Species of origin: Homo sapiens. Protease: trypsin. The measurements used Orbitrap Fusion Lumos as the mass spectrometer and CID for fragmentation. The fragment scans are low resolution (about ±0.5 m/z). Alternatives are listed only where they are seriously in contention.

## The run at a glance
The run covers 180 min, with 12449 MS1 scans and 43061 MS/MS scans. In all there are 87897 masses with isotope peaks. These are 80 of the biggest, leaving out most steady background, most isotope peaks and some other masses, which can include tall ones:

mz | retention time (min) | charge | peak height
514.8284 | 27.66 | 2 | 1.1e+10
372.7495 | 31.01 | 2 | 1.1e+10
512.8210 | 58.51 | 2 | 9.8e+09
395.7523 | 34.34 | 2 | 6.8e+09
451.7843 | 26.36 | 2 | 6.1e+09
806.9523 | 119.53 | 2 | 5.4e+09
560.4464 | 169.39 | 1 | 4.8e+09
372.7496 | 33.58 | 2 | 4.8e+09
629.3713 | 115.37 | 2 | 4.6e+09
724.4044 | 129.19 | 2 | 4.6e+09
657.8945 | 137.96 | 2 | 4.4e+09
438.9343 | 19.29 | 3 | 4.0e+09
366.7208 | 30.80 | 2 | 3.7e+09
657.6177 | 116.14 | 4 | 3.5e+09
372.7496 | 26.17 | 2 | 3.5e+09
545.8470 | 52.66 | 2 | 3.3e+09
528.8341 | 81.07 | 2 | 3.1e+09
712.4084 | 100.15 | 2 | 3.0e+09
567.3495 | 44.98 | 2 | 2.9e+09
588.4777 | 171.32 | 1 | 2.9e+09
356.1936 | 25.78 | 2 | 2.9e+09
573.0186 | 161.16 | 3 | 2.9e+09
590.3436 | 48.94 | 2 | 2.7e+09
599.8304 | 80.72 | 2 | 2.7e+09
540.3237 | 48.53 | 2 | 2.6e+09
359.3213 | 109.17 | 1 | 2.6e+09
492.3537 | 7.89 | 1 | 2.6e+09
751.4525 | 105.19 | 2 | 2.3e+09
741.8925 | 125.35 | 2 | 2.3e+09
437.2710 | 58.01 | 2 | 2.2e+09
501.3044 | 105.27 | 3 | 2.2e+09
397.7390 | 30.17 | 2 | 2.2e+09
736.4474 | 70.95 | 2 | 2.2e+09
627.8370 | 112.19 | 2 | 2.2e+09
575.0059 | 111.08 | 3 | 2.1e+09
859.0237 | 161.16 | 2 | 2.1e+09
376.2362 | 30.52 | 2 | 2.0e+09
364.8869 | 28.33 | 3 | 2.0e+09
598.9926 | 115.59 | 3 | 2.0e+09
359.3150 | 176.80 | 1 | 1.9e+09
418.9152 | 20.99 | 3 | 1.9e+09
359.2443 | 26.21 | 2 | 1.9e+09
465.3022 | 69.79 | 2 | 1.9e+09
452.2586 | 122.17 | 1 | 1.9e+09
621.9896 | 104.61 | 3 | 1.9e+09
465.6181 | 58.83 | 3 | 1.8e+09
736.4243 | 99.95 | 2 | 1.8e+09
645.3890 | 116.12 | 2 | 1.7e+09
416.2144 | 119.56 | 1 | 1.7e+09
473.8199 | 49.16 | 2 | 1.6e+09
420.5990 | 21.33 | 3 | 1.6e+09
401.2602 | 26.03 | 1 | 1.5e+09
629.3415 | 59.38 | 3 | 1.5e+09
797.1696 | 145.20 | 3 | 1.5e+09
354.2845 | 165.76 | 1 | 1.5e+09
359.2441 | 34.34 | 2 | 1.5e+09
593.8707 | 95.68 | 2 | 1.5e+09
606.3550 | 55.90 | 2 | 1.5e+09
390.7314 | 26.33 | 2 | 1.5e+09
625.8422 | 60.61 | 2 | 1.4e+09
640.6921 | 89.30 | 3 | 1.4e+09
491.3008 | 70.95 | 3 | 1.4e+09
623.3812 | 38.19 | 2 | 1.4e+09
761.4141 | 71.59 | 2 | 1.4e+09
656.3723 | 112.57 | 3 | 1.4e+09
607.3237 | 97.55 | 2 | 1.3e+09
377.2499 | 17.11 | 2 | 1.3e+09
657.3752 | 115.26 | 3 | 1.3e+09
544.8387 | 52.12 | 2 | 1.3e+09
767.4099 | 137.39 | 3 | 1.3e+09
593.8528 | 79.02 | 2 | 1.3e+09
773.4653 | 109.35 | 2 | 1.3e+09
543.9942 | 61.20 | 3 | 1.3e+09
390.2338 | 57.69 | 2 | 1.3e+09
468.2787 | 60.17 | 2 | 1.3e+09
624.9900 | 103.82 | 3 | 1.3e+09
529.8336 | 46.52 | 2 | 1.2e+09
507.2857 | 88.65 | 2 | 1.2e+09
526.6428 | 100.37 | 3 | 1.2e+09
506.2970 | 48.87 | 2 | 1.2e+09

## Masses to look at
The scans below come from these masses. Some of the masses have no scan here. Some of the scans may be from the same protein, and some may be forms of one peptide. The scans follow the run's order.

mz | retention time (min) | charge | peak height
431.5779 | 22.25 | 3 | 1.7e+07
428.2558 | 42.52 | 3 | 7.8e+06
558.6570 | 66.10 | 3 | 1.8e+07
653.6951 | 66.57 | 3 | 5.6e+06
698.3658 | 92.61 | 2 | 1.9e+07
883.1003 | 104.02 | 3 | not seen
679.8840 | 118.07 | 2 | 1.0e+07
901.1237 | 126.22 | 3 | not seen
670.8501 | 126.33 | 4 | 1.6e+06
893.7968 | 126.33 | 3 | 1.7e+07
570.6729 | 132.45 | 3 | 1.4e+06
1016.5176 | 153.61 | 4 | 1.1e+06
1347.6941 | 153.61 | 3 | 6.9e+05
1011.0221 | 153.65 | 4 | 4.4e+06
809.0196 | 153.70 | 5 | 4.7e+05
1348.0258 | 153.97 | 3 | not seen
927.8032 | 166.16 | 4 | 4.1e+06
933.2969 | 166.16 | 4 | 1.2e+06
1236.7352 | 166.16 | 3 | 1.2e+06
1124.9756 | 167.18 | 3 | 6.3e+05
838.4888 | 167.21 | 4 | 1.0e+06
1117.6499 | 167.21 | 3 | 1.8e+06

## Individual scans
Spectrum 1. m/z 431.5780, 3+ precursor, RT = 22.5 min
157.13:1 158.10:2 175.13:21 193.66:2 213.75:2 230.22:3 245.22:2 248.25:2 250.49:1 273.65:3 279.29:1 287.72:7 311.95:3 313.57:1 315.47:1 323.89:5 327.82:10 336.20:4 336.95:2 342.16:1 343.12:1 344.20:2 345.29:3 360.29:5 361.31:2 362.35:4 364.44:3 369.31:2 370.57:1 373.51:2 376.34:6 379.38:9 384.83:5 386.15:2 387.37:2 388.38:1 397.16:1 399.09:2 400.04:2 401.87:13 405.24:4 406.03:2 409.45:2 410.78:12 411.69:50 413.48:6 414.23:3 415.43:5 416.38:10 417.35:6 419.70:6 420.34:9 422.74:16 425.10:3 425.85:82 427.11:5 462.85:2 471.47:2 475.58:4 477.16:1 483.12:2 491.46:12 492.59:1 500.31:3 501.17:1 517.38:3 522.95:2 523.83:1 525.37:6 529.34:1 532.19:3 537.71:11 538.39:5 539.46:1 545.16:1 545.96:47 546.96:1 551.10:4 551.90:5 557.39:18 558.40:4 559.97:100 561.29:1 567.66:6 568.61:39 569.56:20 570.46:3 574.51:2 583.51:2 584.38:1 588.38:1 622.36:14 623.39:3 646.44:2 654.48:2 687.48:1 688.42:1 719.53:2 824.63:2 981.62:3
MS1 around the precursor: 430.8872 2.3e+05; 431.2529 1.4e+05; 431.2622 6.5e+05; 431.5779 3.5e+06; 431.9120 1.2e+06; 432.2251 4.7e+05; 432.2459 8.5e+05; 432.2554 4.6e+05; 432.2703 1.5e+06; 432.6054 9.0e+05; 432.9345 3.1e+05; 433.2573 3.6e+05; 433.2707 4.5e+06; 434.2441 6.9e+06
Shortlist:
1. (tmt)-RMGPPVGGHR, 99%
Peak labels:
b9 2+	559.97
precursor-H2O 3+	425.85
y1	175.13
b3-NH3	557.39
y6	622.36
b8 2+	491.46
y5	525.37
y7 2+	360.29
b5 2+	384.83
b3-NH3 isotope	558.40
b8	981.62
y6 isotope	623.39
b2	517.38
b2-NH3	500.31
b1	386.15
y7	719.53
y1-NH3	158.10
b2-NH3 isotope	501.17

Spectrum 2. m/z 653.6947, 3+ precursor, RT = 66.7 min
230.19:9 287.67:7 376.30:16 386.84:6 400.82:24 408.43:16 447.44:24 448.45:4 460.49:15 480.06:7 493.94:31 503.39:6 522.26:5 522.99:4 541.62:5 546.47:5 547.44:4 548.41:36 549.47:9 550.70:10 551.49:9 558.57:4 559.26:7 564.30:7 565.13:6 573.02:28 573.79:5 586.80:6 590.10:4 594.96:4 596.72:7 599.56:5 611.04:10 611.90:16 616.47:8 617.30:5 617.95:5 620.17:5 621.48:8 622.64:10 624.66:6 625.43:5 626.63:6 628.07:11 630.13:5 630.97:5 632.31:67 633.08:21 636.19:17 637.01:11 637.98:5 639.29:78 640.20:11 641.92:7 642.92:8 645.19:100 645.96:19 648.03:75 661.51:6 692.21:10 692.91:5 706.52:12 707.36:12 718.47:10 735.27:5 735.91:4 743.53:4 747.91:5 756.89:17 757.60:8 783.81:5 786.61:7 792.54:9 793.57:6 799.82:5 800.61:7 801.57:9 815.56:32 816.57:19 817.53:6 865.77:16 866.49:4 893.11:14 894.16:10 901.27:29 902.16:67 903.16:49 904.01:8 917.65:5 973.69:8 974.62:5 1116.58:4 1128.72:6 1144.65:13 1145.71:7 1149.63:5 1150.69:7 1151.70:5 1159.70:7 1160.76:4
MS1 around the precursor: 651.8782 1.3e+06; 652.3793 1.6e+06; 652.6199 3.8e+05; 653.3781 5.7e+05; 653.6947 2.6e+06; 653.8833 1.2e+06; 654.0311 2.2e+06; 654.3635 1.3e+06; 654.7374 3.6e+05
Shortlist:
1. (tmt)-MGRPEGEGTPGLTAK(tmt), 99%
Peak labels:
y11 2+	645.19
precursor-H2O 3+	648.03
y3	548.41
y6	815.56
b7 2+	493.94
b9 2+	573.02
b5 2+	400.82
y2	447.44
y6 isotope	816.57
b13 2+	756.89
y6 2+	408.43
y1	376.30
b9	1144.65
b12 2+	706.52
y5	718.47
b14 2+	792.54
y3 isotope	549.47
b10 2+	621.48
y8	973.69
y10	1159.70
b9 isotope	1145.71
y4	661.51
y8 isotope	974.62
a3	546.47
b8 2+	522.26
y2 isotope	448.45
y10 isotope	1160.76

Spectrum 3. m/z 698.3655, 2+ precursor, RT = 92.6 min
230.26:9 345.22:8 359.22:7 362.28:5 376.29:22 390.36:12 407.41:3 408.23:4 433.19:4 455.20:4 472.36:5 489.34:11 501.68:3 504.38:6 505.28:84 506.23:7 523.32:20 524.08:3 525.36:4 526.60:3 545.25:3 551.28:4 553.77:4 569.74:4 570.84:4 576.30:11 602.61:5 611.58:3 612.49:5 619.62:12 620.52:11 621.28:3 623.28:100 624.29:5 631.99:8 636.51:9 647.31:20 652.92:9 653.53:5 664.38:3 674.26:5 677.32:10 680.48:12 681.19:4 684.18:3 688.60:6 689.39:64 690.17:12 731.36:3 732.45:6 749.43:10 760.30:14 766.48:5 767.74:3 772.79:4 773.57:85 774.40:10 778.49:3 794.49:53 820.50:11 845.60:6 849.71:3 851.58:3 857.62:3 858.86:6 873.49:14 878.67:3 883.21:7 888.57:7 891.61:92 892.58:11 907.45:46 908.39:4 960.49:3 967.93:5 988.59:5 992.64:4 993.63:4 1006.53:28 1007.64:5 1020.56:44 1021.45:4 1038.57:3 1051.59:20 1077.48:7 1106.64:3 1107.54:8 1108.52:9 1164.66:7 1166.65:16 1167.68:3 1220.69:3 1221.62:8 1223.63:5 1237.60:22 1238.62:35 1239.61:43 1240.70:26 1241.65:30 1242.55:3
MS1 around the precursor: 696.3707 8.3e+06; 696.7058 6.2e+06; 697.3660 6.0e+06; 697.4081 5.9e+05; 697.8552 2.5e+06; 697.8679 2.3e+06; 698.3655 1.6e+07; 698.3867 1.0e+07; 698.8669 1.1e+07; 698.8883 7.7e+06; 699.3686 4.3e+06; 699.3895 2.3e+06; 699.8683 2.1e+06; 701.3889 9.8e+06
Shortlist:
1. (tmt)-C(cam)DAAFIIGSGR, 99%
Peak labels:
y9	891.61
b2	505.28
precursor-H2O 2+	689.39
b5	794.49
b6	907.45
b7	1020.56
y10	1006.53
y4	376.29
b4	647.31
y9-H2O	873.49
b1	390.36
y8	820.50
b3	576.30
y5	489.34
y9 isotope	892.58
y7	749.43
b10	1221.62
y4-NH3	359.22
b9	1164.66
b2 isotope	506.23
y7-NH3	732.45
y5-NH3	472.36
y10 isotope	1007.64
y10-H2O	988.59
a1	362.28
b6 isotope	908.39
b7 isotope	1021.45

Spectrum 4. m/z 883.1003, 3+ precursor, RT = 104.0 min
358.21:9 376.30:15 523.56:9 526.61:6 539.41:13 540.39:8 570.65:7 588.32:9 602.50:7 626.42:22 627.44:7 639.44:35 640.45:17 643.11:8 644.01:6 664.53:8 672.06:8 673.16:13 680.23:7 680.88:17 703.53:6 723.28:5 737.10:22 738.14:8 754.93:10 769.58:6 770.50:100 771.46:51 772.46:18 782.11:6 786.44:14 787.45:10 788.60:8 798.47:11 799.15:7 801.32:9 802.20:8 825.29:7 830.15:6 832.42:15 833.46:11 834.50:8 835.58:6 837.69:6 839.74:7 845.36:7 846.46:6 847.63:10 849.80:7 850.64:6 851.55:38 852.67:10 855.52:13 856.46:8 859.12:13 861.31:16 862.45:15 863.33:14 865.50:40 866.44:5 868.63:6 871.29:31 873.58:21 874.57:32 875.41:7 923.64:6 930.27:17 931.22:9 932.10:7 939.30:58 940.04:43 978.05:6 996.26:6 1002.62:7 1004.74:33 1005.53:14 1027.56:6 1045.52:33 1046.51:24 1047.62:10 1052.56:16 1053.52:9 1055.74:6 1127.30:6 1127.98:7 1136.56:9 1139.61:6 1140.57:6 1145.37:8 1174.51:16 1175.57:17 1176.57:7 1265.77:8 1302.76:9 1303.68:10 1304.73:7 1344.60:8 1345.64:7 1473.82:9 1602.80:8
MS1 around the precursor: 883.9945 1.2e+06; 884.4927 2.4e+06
Shortlist:
1. (tmt)-QPAIMPGQ(deam)SYGLEDGSC(cam)SYK(tmt), 60%
2. (tmt)-QPAIMPGQSYGLEDGSC(cam)SYK(tmt) at M+1, 15%
3. another sequence or form, 25%
Peak labels, assuming the first:
b5	770.50
y15 2+	939.30
b5 isotope	771.46
b4	639.44
y16 2+	1004.74
y7	1045.52
y7 isotope	1046.51
y3	626.42
y5	873.58
b4 isotope	640.45
b11 2+	680.88
y8	1174.51
y17-H2O 2+	1052.56
y1	376.30
y4	786.44
y2	539.41
y5-H2O	855.52
y10 2+	673.16
b10	1303.68
y7 2+	523.56
b12	1473.82
b19 2+ or y19-H2O 2+	1136.56
b1	358.21
y10	1344.60
b13	1602.80
b17-H2O 2+	1002.62
b10 isotope	1304.73
y10 isotope	1345.64
y3 isotope	627.44
y7-H2O	1027.56
b9	1140.57

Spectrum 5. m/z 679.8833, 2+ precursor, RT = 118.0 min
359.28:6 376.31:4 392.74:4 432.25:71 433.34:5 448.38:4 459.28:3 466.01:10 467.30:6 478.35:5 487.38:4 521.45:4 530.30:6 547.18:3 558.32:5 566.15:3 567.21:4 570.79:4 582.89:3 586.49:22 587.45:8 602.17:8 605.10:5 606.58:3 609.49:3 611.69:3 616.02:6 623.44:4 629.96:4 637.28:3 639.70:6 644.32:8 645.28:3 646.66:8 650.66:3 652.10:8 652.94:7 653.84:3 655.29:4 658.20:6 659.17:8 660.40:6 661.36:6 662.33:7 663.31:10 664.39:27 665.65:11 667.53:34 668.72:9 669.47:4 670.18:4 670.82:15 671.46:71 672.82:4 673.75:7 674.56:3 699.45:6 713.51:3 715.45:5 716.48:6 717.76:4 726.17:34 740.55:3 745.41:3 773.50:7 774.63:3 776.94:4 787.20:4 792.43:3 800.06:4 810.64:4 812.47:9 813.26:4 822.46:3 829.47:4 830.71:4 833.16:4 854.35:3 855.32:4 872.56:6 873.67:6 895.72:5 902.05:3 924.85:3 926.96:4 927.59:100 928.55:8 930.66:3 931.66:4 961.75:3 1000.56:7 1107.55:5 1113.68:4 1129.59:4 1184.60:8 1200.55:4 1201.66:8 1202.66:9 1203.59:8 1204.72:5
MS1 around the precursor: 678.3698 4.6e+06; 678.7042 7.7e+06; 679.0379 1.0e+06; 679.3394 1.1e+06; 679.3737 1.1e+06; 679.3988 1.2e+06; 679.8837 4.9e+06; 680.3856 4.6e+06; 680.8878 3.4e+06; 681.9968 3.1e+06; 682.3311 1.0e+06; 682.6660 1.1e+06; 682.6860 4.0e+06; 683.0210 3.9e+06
Shortlist:
1. (tmt)-EQVLLDWAR, 99%
Peak labels:
b6	927.59
y3	432.25
b3	586.49
precursor-H2O 2+	670.82
b5	812.47
b6 isotope	928.55
b3 isotope	587.45
b8	1184.60
y8	1000.56
y6	773.50
b4	699.45
y7	872.56
b1	359.28
a3	558.32
y3 isotope	433.34
b2	487.38
b7	1113.68
a2	459.28
y6 isotope	774.63
y4	547.18

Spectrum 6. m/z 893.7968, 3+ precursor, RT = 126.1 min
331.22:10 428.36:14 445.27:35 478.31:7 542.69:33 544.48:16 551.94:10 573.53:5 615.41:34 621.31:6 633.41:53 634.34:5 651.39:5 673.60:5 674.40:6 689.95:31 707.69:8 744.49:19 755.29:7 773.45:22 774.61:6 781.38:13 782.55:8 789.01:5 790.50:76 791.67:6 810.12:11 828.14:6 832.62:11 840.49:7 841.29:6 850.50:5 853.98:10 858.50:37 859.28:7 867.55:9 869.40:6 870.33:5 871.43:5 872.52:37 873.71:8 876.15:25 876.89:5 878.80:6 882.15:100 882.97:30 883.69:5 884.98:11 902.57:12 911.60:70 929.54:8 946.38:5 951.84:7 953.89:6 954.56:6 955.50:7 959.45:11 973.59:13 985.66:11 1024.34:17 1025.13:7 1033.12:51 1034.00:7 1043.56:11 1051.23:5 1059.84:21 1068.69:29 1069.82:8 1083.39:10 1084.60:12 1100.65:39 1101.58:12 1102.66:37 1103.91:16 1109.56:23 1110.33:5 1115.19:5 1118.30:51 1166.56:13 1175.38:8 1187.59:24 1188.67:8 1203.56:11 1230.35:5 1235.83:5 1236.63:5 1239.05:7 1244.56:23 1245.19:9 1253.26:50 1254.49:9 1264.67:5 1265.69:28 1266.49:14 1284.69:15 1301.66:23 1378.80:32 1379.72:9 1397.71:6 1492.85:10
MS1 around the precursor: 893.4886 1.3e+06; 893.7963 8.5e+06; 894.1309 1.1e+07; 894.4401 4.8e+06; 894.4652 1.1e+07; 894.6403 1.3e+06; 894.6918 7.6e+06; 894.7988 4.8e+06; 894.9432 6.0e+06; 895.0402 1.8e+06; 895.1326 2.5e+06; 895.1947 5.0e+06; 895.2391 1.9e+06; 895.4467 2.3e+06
Shortlist:
1. (tmt)-LTETVVTEYLNSGNANEAVNGVR, 99%
Peak labels:
b12 2+	790.50
b15 2+	911.60
b9 2+	633.41
b17 2+	1033.12
b19 2+	1118.30
b22 2+	1253.26
y11	1100.65
b8	1102.66
y8	858.50
b6	872.52
y4	445.27
y6	615.41
b10	1378.80
b10 2+	689.95
b18 2+	1068.69
b9	1265.69
b14 2+	876.15
y12	1187.59
y13	1301.66
b5	773.45
y7	744.49
y5	544.48
b9 isotope	1266.49
b7	973.59
b8-H2O	1084.60
y11 isotope	1101.58
b15-H2O 2+	902.57
b13-H2O 2+	810.12
y10	1043.56
b21 2+	1203.56
b11	1492.85
y3	331.22
y16 2+	853.98
b10 isotope	1379.72
b20 2+	1175.38
y12 isotope	1188.67
b6 isotope	873.71
y9	929.54
y8-H2O	840.49
b7-H2O	955.50
y14-NH3	1397.71
b4	674.40
b5 isotope	774.61
y13 2+	651.39

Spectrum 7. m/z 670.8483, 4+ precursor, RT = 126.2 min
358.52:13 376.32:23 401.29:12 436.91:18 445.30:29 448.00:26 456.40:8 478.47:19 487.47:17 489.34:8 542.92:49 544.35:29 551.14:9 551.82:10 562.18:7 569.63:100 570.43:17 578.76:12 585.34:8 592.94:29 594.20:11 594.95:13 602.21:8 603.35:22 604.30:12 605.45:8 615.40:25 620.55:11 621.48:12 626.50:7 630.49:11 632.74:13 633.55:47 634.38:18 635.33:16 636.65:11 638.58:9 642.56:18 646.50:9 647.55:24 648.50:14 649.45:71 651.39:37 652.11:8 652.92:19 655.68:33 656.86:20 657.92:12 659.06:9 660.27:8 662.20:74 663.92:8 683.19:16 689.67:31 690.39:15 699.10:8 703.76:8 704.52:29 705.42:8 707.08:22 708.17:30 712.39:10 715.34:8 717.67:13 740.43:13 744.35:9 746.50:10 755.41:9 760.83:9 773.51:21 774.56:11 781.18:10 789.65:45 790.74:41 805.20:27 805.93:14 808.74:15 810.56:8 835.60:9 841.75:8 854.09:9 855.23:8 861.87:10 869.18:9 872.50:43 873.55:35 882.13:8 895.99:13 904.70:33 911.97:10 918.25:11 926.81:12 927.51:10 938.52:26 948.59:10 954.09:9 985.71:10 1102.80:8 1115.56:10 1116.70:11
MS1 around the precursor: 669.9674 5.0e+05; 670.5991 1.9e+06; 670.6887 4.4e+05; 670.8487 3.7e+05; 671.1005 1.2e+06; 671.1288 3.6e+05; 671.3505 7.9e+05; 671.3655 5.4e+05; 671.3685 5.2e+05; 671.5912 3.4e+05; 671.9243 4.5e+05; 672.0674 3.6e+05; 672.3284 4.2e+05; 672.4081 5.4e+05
Shortlist:
1. (tmt)-LTETVVTEYLNSGNANEAVNGVR at M+1, 60%
2. (tmt)-LTETVVTEYLNSGN(deam)ANEAVNGVR, 15%
3. (tmt)-LTETVVTEYLN(deam)SGNANEAVNGVR, 10%
4. another sequence or form, 15%
Peak labels, assuming the first:
b9 2+	633.55
y15 2+	789.65
b6	872.50
y13 2+	651.39
y17 2+	904.70
y14 2+	708.17
y5	544.35
y4	445.30
y6	615.40
b5	773.51
b5 isotope	774.56
y11 2+	551.14
y16 2+	854.09
y18 2+	954.09
y7	744.35
b8	1102.80
y14-H2O 2+	699.10

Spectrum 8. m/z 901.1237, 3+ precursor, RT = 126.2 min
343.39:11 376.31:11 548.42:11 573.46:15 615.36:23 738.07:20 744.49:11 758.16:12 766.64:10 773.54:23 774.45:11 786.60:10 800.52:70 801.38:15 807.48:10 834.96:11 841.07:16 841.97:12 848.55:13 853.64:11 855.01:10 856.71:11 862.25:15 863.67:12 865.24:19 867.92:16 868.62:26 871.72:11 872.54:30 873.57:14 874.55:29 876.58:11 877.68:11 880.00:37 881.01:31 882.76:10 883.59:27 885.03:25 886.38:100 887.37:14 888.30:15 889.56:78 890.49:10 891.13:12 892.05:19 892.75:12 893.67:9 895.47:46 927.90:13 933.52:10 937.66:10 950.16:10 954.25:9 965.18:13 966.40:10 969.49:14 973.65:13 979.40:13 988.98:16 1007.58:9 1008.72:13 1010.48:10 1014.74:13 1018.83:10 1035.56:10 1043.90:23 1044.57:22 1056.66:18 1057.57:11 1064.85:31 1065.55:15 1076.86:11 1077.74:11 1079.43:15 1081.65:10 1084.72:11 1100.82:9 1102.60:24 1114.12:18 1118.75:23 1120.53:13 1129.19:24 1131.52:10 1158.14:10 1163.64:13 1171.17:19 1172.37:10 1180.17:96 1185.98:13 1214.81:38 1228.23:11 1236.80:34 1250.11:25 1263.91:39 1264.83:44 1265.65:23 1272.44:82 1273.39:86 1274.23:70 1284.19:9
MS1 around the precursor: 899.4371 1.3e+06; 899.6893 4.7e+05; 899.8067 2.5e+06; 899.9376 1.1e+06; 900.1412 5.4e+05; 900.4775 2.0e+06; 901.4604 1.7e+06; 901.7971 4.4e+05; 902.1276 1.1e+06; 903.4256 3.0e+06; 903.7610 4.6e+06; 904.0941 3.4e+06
Against scan 6, this peptide measures about 21.98 Da heavier. Recurring here: scan 6's b5, b6, b7, b8 and y6. Moved by the same mass, divided by the ion's charge: scan 6's b19 2+ to 1129.19, b21 2+ to 1214.81, b22 2+ to 1263.91, y10 to 1065.55, y16 2+ to 865.24.
Shortlist:
1. (tmt)-LTETVVTEYLNSGNANEAVNGVR with a sodium ion in place of a proton (+21.982 Da) (unlocalised), 90%
Peak labels:
y22 2+	1180.17
y15 2+	800.52
precursor-H2O 3+	895.47
b22 2+	1263.91
b21 2+	1214.81
y20 2+	1064.85
b6	872.54
b8	1102.60
b19 2+	1129.19
y6	615.36
b5	773.54
y16 2+	865.24
y10	1065.55
b3	573.46
b6 isotope	873.57
b7	973.65
y18 2+	965.18
y19 2+	1014.74
b1	343.39
b5 isotope	774.45

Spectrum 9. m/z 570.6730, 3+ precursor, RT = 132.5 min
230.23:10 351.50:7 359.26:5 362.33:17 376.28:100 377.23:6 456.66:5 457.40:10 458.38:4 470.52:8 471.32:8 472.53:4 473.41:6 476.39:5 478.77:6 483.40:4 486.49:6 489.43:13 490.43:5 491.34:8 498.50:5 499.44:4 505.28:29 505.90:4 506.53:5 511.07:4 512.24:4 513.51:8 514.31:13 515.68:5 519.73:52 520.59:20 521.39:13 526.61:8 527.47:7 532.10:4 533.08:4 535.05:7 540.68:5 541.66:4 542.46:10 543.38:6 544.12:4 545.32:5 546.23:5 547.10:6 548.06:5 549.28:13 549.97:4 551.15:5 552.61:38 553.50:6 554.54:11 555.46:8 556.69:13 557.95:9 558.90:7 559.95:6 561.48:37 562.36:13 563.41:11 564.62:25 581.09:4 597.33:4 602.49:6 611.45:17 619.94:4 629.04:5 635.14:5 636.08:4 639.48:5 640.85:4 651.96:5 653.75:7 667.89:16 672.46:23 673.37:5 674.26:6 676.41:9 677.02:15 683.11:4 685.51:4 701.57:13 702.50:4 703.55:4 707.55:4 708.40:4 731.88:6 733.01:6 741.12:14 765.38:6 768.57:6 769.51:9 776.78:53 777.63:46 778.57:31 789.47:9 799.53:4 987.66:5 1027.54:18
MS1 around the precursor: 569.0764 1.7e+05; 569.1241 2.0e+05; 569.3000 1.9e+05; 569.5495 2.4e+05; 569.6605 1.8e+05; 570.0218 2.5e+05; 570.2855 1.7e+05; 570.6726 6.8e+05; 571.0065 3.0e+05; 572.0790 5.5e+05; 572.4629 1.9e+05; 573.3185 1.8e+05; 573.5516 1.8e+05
Shortlist:
1. (tmt)-EALESVEVLIK(tmt) + a sodium ion in place of a proton (+21.982 Da) (site open), 90%
Peak labels:
y1	376.28
y7 2+	519.73
b7 2+	505.28
b4	672.46
b9 2+	611.45
y2	489.43
y4	701.57
y10 2+	676.41
y1 isotope	377.23
y2 isotope	490.43
b4 isotope	673.37
y4 isotope	702.50

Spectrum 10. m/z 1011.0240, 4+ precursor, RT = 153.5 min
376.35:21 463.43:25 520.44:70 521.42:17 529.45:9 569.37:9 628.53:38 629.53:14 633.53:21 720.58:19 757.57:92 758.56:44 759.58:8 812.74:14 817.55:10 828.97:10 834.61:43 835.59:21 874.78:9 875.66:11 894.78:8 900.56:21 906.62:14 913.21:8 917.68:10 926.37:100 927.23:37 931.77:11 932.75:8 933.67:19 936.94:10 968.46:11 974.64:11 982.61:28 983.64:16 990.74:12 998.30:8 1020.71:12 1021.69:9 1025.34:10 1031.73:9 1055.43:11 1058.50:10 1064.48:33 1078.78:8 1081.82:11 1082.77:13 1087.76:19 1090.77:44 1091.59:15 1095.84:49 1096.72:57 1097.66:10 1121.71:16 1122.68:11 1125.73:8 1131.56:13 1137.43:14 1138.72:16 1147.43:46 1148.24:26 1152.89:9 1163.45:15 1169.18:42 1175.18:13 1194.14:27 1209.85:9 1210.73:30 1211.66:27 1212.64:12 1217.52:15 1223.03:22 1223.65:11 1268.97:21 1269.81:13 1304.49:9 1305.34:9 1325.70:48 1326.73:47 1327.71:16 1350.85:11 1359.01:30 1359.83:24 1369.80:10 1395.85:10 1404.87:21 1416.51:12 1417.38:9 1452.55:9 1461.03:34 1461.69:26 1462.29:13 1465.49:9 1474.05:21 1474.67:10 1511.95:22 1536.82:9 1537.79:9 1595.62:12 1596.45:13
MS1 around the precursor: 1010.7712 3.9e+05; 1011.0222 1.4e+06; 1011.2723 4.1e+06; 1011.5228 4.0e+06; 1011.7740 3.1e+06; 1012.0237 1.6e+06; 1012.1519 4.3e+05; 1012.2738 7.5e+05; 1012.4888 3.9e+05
Shortlist:
1. (tmt)-WLVEPQIDDPNSNLEEAINEAEAITSVNSLGSK(tmt), 99%
Peak labels:
b4	757.57
y3	520.44
b7	1095.84
b9	1325.70
b9 isotope	1326.73
b18 2+	1147.43
b17 2+	1090.77
b4 isotope	758.56
y6	834.61
b3	628.53
b24 2+	1461.03
b8	1210.73
y24 2+	1359.01
b6	982.61
b8 isotope	1211.66
y2	463.43
y26 2+	1474.05
y1	376.35
b20 2+	1268.97
y4	633.53
y6 isotope	835.59
y5	720.58
y7	933.67
y3 isotope	521.42
y9	1121.71
b6 isotope	983.64
b3 isotope	629.53
y25 2+	1416.51
y8	1020.71
y16 2+	931.77
b17-H2O 2+	1081.82
y9 isotope	1122.68
y6-NH3	817.55
b21 2+	1304.49
y20 2+	1152.89
b11	1536.82
b11 isotope	1537.79
y21 2+	1209.85
b2	529.45
y18 2+	1031.73
y8 isotope	1021.69

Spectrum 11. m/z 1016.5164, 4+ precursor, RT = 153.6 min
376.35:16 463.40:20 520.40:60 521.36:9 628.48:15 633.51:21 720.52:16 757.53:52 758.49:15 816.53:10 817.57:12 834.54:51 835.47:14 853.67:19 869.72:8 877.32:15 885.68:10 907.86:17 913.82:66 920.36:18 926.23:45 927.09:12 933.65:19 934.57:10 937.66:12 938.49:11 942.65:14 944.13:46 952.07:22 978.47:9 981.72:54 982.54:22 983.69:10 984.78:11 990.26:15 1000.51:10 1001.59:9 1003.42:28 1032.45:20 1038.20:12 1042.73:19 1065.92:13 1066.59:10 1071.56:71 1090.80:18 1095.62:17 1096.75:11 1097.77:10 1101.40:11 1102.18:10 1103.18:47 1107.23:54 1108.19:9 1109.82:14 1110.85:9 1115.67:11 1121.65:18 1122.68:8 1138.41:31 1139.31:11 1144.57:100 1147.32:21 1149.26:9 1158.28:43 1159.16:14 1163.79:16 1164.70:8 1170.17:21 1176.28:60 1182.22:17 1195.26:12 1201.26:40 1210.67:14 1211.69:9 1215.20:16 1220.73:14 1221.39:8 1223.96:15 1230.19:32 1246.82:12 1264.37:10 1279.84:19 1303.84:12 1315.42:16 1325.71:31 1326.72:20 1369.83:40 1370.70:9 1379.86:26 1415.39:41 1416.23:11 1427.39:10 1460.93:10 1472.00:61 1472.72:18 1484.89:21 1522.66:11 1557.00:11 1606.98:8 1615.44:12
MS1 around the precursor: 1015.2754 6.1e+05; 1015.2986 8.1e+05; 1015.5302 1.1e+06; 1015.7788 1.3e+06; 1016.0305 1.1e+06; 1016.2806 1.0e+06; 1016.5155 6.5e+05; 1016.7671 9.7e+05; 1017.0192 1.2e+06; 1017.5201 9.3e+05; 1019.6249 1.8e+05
Shortlist: not identified

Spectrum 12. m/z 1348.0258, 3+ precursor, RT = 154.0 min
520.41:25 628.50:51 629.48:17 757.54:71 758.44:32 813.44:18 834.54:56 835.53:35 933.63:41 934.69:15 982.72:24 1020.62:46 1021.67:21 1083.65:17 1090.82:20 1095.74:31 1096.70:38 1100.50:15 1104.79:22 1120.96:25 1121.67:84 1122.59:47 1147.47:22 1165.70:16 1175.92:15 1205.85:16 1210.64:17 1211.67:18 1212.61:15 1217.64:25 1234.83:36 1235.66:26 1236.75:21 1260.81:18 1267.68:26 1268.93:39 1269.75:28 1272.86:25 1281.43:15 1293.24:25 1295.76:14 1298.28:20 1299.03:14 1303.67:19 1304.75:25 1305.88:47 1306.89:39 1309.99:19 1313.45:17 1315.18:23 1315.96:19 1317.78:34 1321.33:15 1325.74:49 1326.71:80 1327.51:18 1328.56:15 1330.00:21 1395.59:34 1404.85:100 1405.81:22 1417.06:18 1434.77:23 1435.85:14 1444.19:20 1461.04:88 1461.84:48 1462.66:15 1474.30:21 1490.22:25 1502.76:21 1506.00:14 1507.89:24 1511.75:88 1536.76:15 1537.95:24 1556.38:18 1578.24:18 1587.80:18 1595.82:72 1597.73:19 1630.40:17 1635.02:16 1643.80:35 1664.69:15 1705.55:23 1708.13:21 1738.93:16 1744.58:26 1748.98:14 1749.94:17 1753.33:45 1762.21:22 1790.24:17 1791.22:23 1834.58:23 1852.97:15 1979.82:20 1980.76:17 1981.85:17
Shortlist:
1. (tmt)-WLVEPQIDDPNSN(deam)LEEAINEAEAITSVNSLGSK(tmt), 40%
2. (tmt)-WLVEPQIDDPN(deam)SNLEEAINEAEAITSVNSLGSK(tmt), 25%
3. (tmt)-WLVEPQIDDPNSNLEEAIN(deam)EAEAITSVNSLGSK(tmt), 15%
4. another sequence or form, 20%
Peak labels, assuming the first:
b23 2+ or b10-H2O	1404.85
b25 2+	1511.75
b24 2+	1461.04
y9	1121.67
b27-H2O 2+	1595.82
b4	757.54
y6	834.54
b3	628.50
b9	1325.74
y11	1305.88
y9 isotope	1122.59
y8	1020.62
y7	933.63
y11 isotope	1306.89
b20 2+	1268.93
y10	1234.83
y6 isotope	835.53
y29 2+	1643.80
b4 isotope	758.44
b7	1095.74
y10 isotope	1235.66
b21 2+	1304.75
y3	520.41
b6	982.72
b29 2+	1705.55
y12	1434.77
b30 2+	1762.21
y26 2+	1474.30
y30 2+	1708.13
y8 isotope	1021.67
b25-H2O 2+	1502.76
y25 2+	1417.06
b3 isotope	629.48
y15 isotope	1749.94
y14	1635.02
b13	1738.93
b11	1536.76
y7 isotope	934.69
b21-H2O 2+	1295.76
y12 isotope	1435.85
y15	1748.98
y13	1506.00

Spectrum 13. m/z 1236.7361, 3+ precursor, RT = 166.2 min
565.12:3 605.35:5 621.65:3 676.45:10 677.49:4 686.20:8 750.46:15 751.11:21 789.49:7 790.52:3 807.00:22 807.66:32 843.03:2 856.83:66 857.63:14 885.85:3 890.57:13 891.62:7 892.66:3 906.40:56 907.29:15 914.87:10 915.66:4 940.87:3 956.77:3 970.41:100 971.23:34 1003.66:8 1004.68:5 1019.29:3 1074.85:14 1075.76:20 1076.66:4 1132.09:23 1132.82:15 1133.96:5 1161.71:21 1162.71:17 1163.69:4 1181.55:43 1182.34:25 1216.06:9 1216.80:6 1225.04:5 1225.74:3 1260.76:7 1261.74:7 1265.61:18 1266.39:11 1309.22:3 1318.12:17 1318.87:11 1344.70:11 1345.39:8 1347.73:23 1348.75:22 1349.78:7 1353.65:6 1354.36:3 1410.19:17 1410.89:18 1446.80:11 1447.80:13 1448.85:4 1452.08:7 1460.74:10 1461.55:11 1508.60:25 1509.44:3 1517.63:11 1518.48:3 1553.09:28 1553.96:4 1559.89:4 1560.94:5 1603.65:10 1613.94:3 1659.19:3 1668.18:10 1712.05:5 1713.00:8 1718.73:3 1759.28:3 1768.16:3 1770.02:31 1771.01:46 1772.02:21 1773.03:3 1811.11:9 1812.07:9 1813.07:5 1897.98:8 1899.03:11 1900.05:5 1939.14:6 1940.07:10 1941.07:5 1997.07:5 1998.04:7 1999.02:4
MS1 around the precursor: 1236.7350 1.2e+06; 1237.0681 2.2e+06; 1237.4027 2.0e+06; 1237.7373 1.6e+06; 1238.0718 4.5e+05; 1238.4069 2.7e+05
Shortlist:
1. (tmt)-K(tmt)GGISNILEELVVQPLLVSVSALTLATETVR, 99%
Peak labels:
b14 2+	970.41
b12 2+	856.83
b13 2+	906.40
b18 2+	1181.55
y17	1770.02
b17 2+	1132.09
y13	1347.73
y13 isotope	1348.75
b11 2+	807.00
y11	1161.71
b20-H2O 2+ or b20-NH3 2+	1265.61
y11 isotope	1162.71
b23 2+	1410.19
b21 2+	1318.12
b10 2+	750.46
y27 2+	1447.80
y8	890.57
y14	1446.80
y18 isotope	1899.03
b24 2+	1460.74
y6	676.45
b13 isotope	1812.07
b13	1811.11
y18	1897.98
y9	1003.66
y7	789.49
y12	1260.76
y12 isotope	1261.74
y8 isotope	891.62
y19 isotope	1998.04
b14	1939.14
y9 isotope	1004.68
y5	605.35
y19	1997.07
y15 isotope	1560.94
b12	1712.05
y15	1559.89
y6 isotope	677.49
y17 2+	885.85
y7 isotope	790.52

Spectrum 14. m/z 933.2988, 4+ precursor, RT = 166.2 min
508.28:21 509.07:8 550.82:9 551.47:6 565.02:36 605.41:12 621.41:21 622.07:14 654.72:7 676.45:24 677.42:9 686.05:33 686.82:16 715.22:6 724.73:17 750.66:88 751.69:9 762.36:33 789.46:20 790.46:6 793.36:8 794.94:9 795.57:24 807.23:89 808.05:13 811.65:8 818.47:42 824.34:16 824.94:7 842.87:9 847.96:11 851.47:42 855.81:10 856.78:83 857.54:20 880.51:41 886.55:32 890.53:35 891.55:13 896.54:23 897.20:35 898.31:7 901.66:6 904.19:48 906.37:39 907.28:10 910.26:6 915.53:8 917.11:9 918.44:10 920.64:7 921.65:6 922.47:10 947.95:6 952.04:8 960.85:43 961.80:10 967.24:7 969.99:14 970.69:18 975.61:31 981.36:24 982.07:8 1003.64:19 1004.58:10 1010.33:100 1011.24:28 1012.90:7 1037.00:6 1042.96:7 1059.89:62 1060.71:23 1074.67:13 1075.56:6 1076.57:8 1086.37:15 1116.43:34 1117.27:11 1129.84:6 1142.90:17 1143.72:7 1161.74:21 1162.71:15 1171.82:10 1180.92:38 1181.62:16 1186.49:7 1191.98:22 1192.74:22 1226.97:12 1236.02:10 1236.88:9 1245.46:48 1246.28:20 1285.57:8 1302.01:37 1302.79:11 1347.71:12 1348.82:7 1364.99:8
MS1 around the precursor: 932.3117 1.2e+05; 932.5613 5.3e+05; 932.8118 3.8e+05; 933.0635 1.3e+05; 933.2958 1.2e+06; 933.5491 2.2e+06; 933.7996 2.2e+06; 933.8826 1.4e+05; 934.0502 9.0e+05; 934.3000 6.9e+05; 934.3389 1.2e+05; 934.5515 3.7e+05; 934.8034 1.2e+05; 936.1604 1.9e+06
Shortlist: no confident match

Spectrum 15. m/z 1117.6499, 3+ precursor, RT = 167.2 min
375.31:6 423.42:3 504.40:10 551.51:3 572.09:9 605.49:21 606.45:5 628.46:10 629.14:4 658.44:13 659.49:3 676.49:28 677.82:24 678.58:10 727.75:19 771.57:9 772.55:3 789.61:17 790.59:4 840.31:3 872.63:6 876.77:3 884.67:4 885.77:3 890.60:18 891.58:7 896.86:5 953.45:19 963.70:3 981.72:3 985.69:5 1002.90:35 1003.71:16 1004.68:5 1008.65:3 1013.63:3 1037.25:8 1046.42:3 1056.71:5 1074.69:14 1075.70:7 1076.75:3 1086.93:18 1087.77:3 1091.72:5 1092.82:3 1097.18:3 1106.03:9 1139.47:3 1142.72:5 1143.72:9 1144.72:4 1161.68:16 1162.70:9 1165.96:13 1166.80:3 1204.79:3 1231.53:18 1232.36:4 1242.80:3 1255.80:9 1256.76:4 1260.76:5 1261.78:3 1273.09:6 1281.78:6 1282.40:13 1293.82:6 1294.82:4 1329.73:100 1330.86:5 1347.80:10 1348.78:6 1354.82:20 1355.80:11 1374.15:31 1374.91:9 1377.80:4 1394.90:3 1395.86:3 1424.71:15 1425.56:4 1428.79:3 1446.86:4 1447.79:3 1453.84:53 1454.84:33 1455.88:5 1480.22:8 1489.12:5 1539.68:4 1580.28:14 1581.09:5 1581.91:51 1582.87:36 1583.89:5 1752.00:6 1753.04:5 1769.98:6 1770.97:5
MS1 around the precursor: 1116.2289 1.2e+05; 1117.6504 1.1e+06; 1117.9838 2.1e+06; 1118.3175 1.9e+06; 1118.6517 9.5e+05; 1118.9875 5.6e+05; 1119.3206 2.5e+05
Compared with scan 13, the neutral mass is about 357.26 Da lighter. Shared peaks include scan 13's y6, y7, y8, y11, y12, y13, y14 and y17. Moved by the same mass, divided by the ion's charge: that scan's b10 2+ to 572.09 (b9 2+ here), b11 2+ to 628.46 (b10 2+ here), b12 to 1354.82 (b11 here), b13 to 1453.84 (b12 here), b13 2+ to 727.75 (b12 2+ here).
Shortlist:
1. (tmt)-GGISNILEELVVQPLLVSVSALTLATETVR, 99%
Peak labels:
b24-H2O 2+ or y13-H2O	1329.73
b12	1453.84
b13	1581.91
b13 isotope	1582.87
b17 2+	1002.90
b12 isotope	1454.84
b25 2+	1374.15
y6	676.49
y5	605.49
b11	1354.82
b16 2+	953.45
b12 2+	727.75
b19-H2O 2+	1086.93
b22 2+	1231.53
y8	890.60
y7	789.61
y11	1161.68
b26 2+	1424.71
b29-H2O 2+	1580.28
y10	1074.69
b21-H2O 2+	1165.96
b5	658.44
b11 isotope	1355.80
y13	1347.80
b10 2+	628.46
y4	504.40
b10	1255.80
y11-H2O	1143.72
b9 2+	572.09
y11 isotope	1162.70
b27-H2O 2+	1480.22
y10 isotope	1075.70
y8 isotope	891.58
y8-H2O	872.63
y17	1769.98
y13 isotope	1348.78
y3	375.31
y17 isotope	1770.97
y12	1260.76
b27 2+	1489.12
y10-H2O	1056.71
b9	1142.72
y5 isotope	606.45
y14	1446.86
y7 isotope	790.59
b28 2+	1539.68
b10 isotope	1256.76
b7	884.67
b20 2+	1139.47
y12 isotope	1261.78
b18 2+	1046.42
y14 isotope	1447.79
b8	1013.63
y14-H2O	1428.79
y12-H2O	1242.80

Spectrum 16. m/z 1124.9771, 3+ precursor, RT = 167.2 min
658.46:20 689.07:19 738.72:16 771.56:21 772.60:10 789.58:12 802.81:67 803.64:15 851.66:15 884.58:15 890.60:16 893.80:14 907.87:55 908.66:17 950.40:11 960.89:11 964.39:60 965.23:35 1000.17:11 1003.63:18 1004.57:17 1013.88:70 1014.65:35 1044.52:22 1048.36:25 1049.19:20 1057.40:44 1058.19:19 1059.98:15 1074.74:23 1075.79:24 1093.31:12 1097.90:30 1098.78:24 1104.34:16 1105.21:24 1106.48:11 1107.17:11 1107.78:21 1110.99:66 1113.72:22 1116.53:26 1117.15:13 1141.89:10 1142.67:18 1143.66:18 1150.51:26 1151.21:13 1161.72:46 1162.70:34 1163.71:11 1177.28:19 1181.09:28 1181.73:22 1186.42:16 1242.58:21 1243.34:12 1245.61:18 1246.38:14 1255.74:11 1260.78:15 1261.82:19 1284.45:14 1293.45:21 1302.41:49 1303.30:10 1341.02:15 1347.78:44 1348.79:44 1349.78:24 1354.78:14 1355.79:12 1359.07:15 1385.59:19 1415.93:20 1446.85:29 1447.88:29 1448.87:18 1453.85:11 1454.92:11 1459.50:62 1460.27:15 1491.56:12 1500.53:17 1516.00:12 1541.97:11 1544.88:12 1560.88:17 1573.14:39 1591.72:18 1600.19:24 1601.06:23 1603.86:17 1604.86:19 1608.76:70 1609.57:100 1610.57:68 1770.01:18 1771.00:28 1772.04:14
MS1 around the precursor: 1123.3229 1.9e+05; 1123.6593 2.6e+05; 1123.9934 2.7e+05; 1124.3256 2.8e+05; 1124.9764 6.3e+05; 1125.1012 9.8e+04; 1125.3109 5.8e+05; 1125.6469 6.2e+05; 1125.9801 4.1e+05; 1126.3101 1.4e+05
Shortlist: unidentified

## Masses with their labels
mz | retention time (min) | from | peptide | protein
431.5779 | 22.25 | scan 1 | (tmt)-RMGPPVGGHR | HNRNPL
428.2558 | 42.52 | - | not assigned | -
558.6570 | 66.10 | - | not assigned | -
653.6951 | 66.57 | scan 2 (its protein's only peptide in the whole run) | (tmt)-MGRPEGEGTPGLTAK(tmt) | HOOK2 (rests on one peptide)
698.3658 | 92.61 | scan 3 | (tmt)-C(cam)DAAFIIGSGR | URB2
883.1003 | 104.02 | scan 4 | (tmt)-QPAIMPGQ(deam)SYGLEDGSC(cam)SYK(tmt) (uncertain) | HNRNPL, if the peptide is right
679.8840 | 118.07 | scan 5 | (tmt)-EQVLLDWAR | URB2
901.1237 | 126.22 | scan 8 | (tmt)-LTETVVTEYLNSGNANEAVNGVR plus a sodium ion in place of a proton (+21.982 Da), site not determined | EIF4G2
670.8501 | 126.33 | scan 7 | (tmt)-LTETVVTEYLNSGNANEAVNGVR at M+1 (uncertain) | EIF4G2, if the peptide is right
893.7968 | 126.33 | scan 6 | (tmt)-LTETVVTEYLNSGNANEAVNGVR | EIF4G2
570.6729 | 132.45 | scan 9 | (tmt)-EALESVEVLIK(tmt) with a sodium ion in place of a proton (+21.982 Da); the site is not settled | CKAP5
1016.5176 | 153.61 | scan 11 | not assigned | -
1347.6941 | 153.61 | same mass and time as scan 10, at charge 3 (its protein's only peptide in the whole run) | (tmt)-WLVEPQIDDPNSNLEEAINEAEAITSVNSLGSK(tmt) | ENDOD1 (rests on one peptide)
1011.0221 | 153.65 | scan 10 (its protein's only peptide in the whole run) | (tmt)-WLVEPQIDDPNSNLEEAINEAEAITSVNSLGSK(tmt) | ENDOD1 (rests on one peptide)
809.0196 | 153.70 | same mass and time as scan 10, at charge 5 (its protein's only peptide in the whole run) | (tmt)-WLVEPQIDDPNSNLEEAINEAEAITSVNSLGSK(tmt) | ENDOD1 (rests on one peptide)
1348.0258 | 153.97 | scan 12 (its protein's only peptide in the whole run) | (tmt)-WLVEPQIDDPNSN(deam)LEEAINEAEAITSVNSLGSK(tmt) (site uncertain) | ENDOD1 (rests on one peptide)
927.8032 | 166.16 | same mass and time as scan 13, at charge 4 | (tmt)-K(tmt)GGISNILEELVVQPLLVSVSALTLATETVR | CCT4
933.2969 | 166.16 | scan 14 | not assigned | -
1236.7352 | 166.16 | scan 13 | (tmt)-K(tmt)GGISNILEELVVQPLLVSVSALTLATETVR | CCT4
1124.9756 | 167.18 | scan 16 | not assigned | -
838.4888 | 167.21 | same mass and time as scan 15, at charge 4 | (tmt)-GGISNILEELVVQPLLVSVSALTLATETVR | CCT4
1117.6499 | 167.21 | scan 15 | (tmt)-GGISNILEELVVQPLLVSVSALTLATETVR | CCT4

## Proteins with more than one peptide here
- Scans 3 and 5: 2 peptides of Unhealthy ribosome biogenesis protein 2 homolog (URB2, Q14146). These scans cover residues 41-49 and 702-712 of its 1524 residues.
- Scans 13 and 15: 2 peptides of T-complex protein 1 subunit delta (CCT4, P50991). These scans cover residues 497-527 of its 539 residues.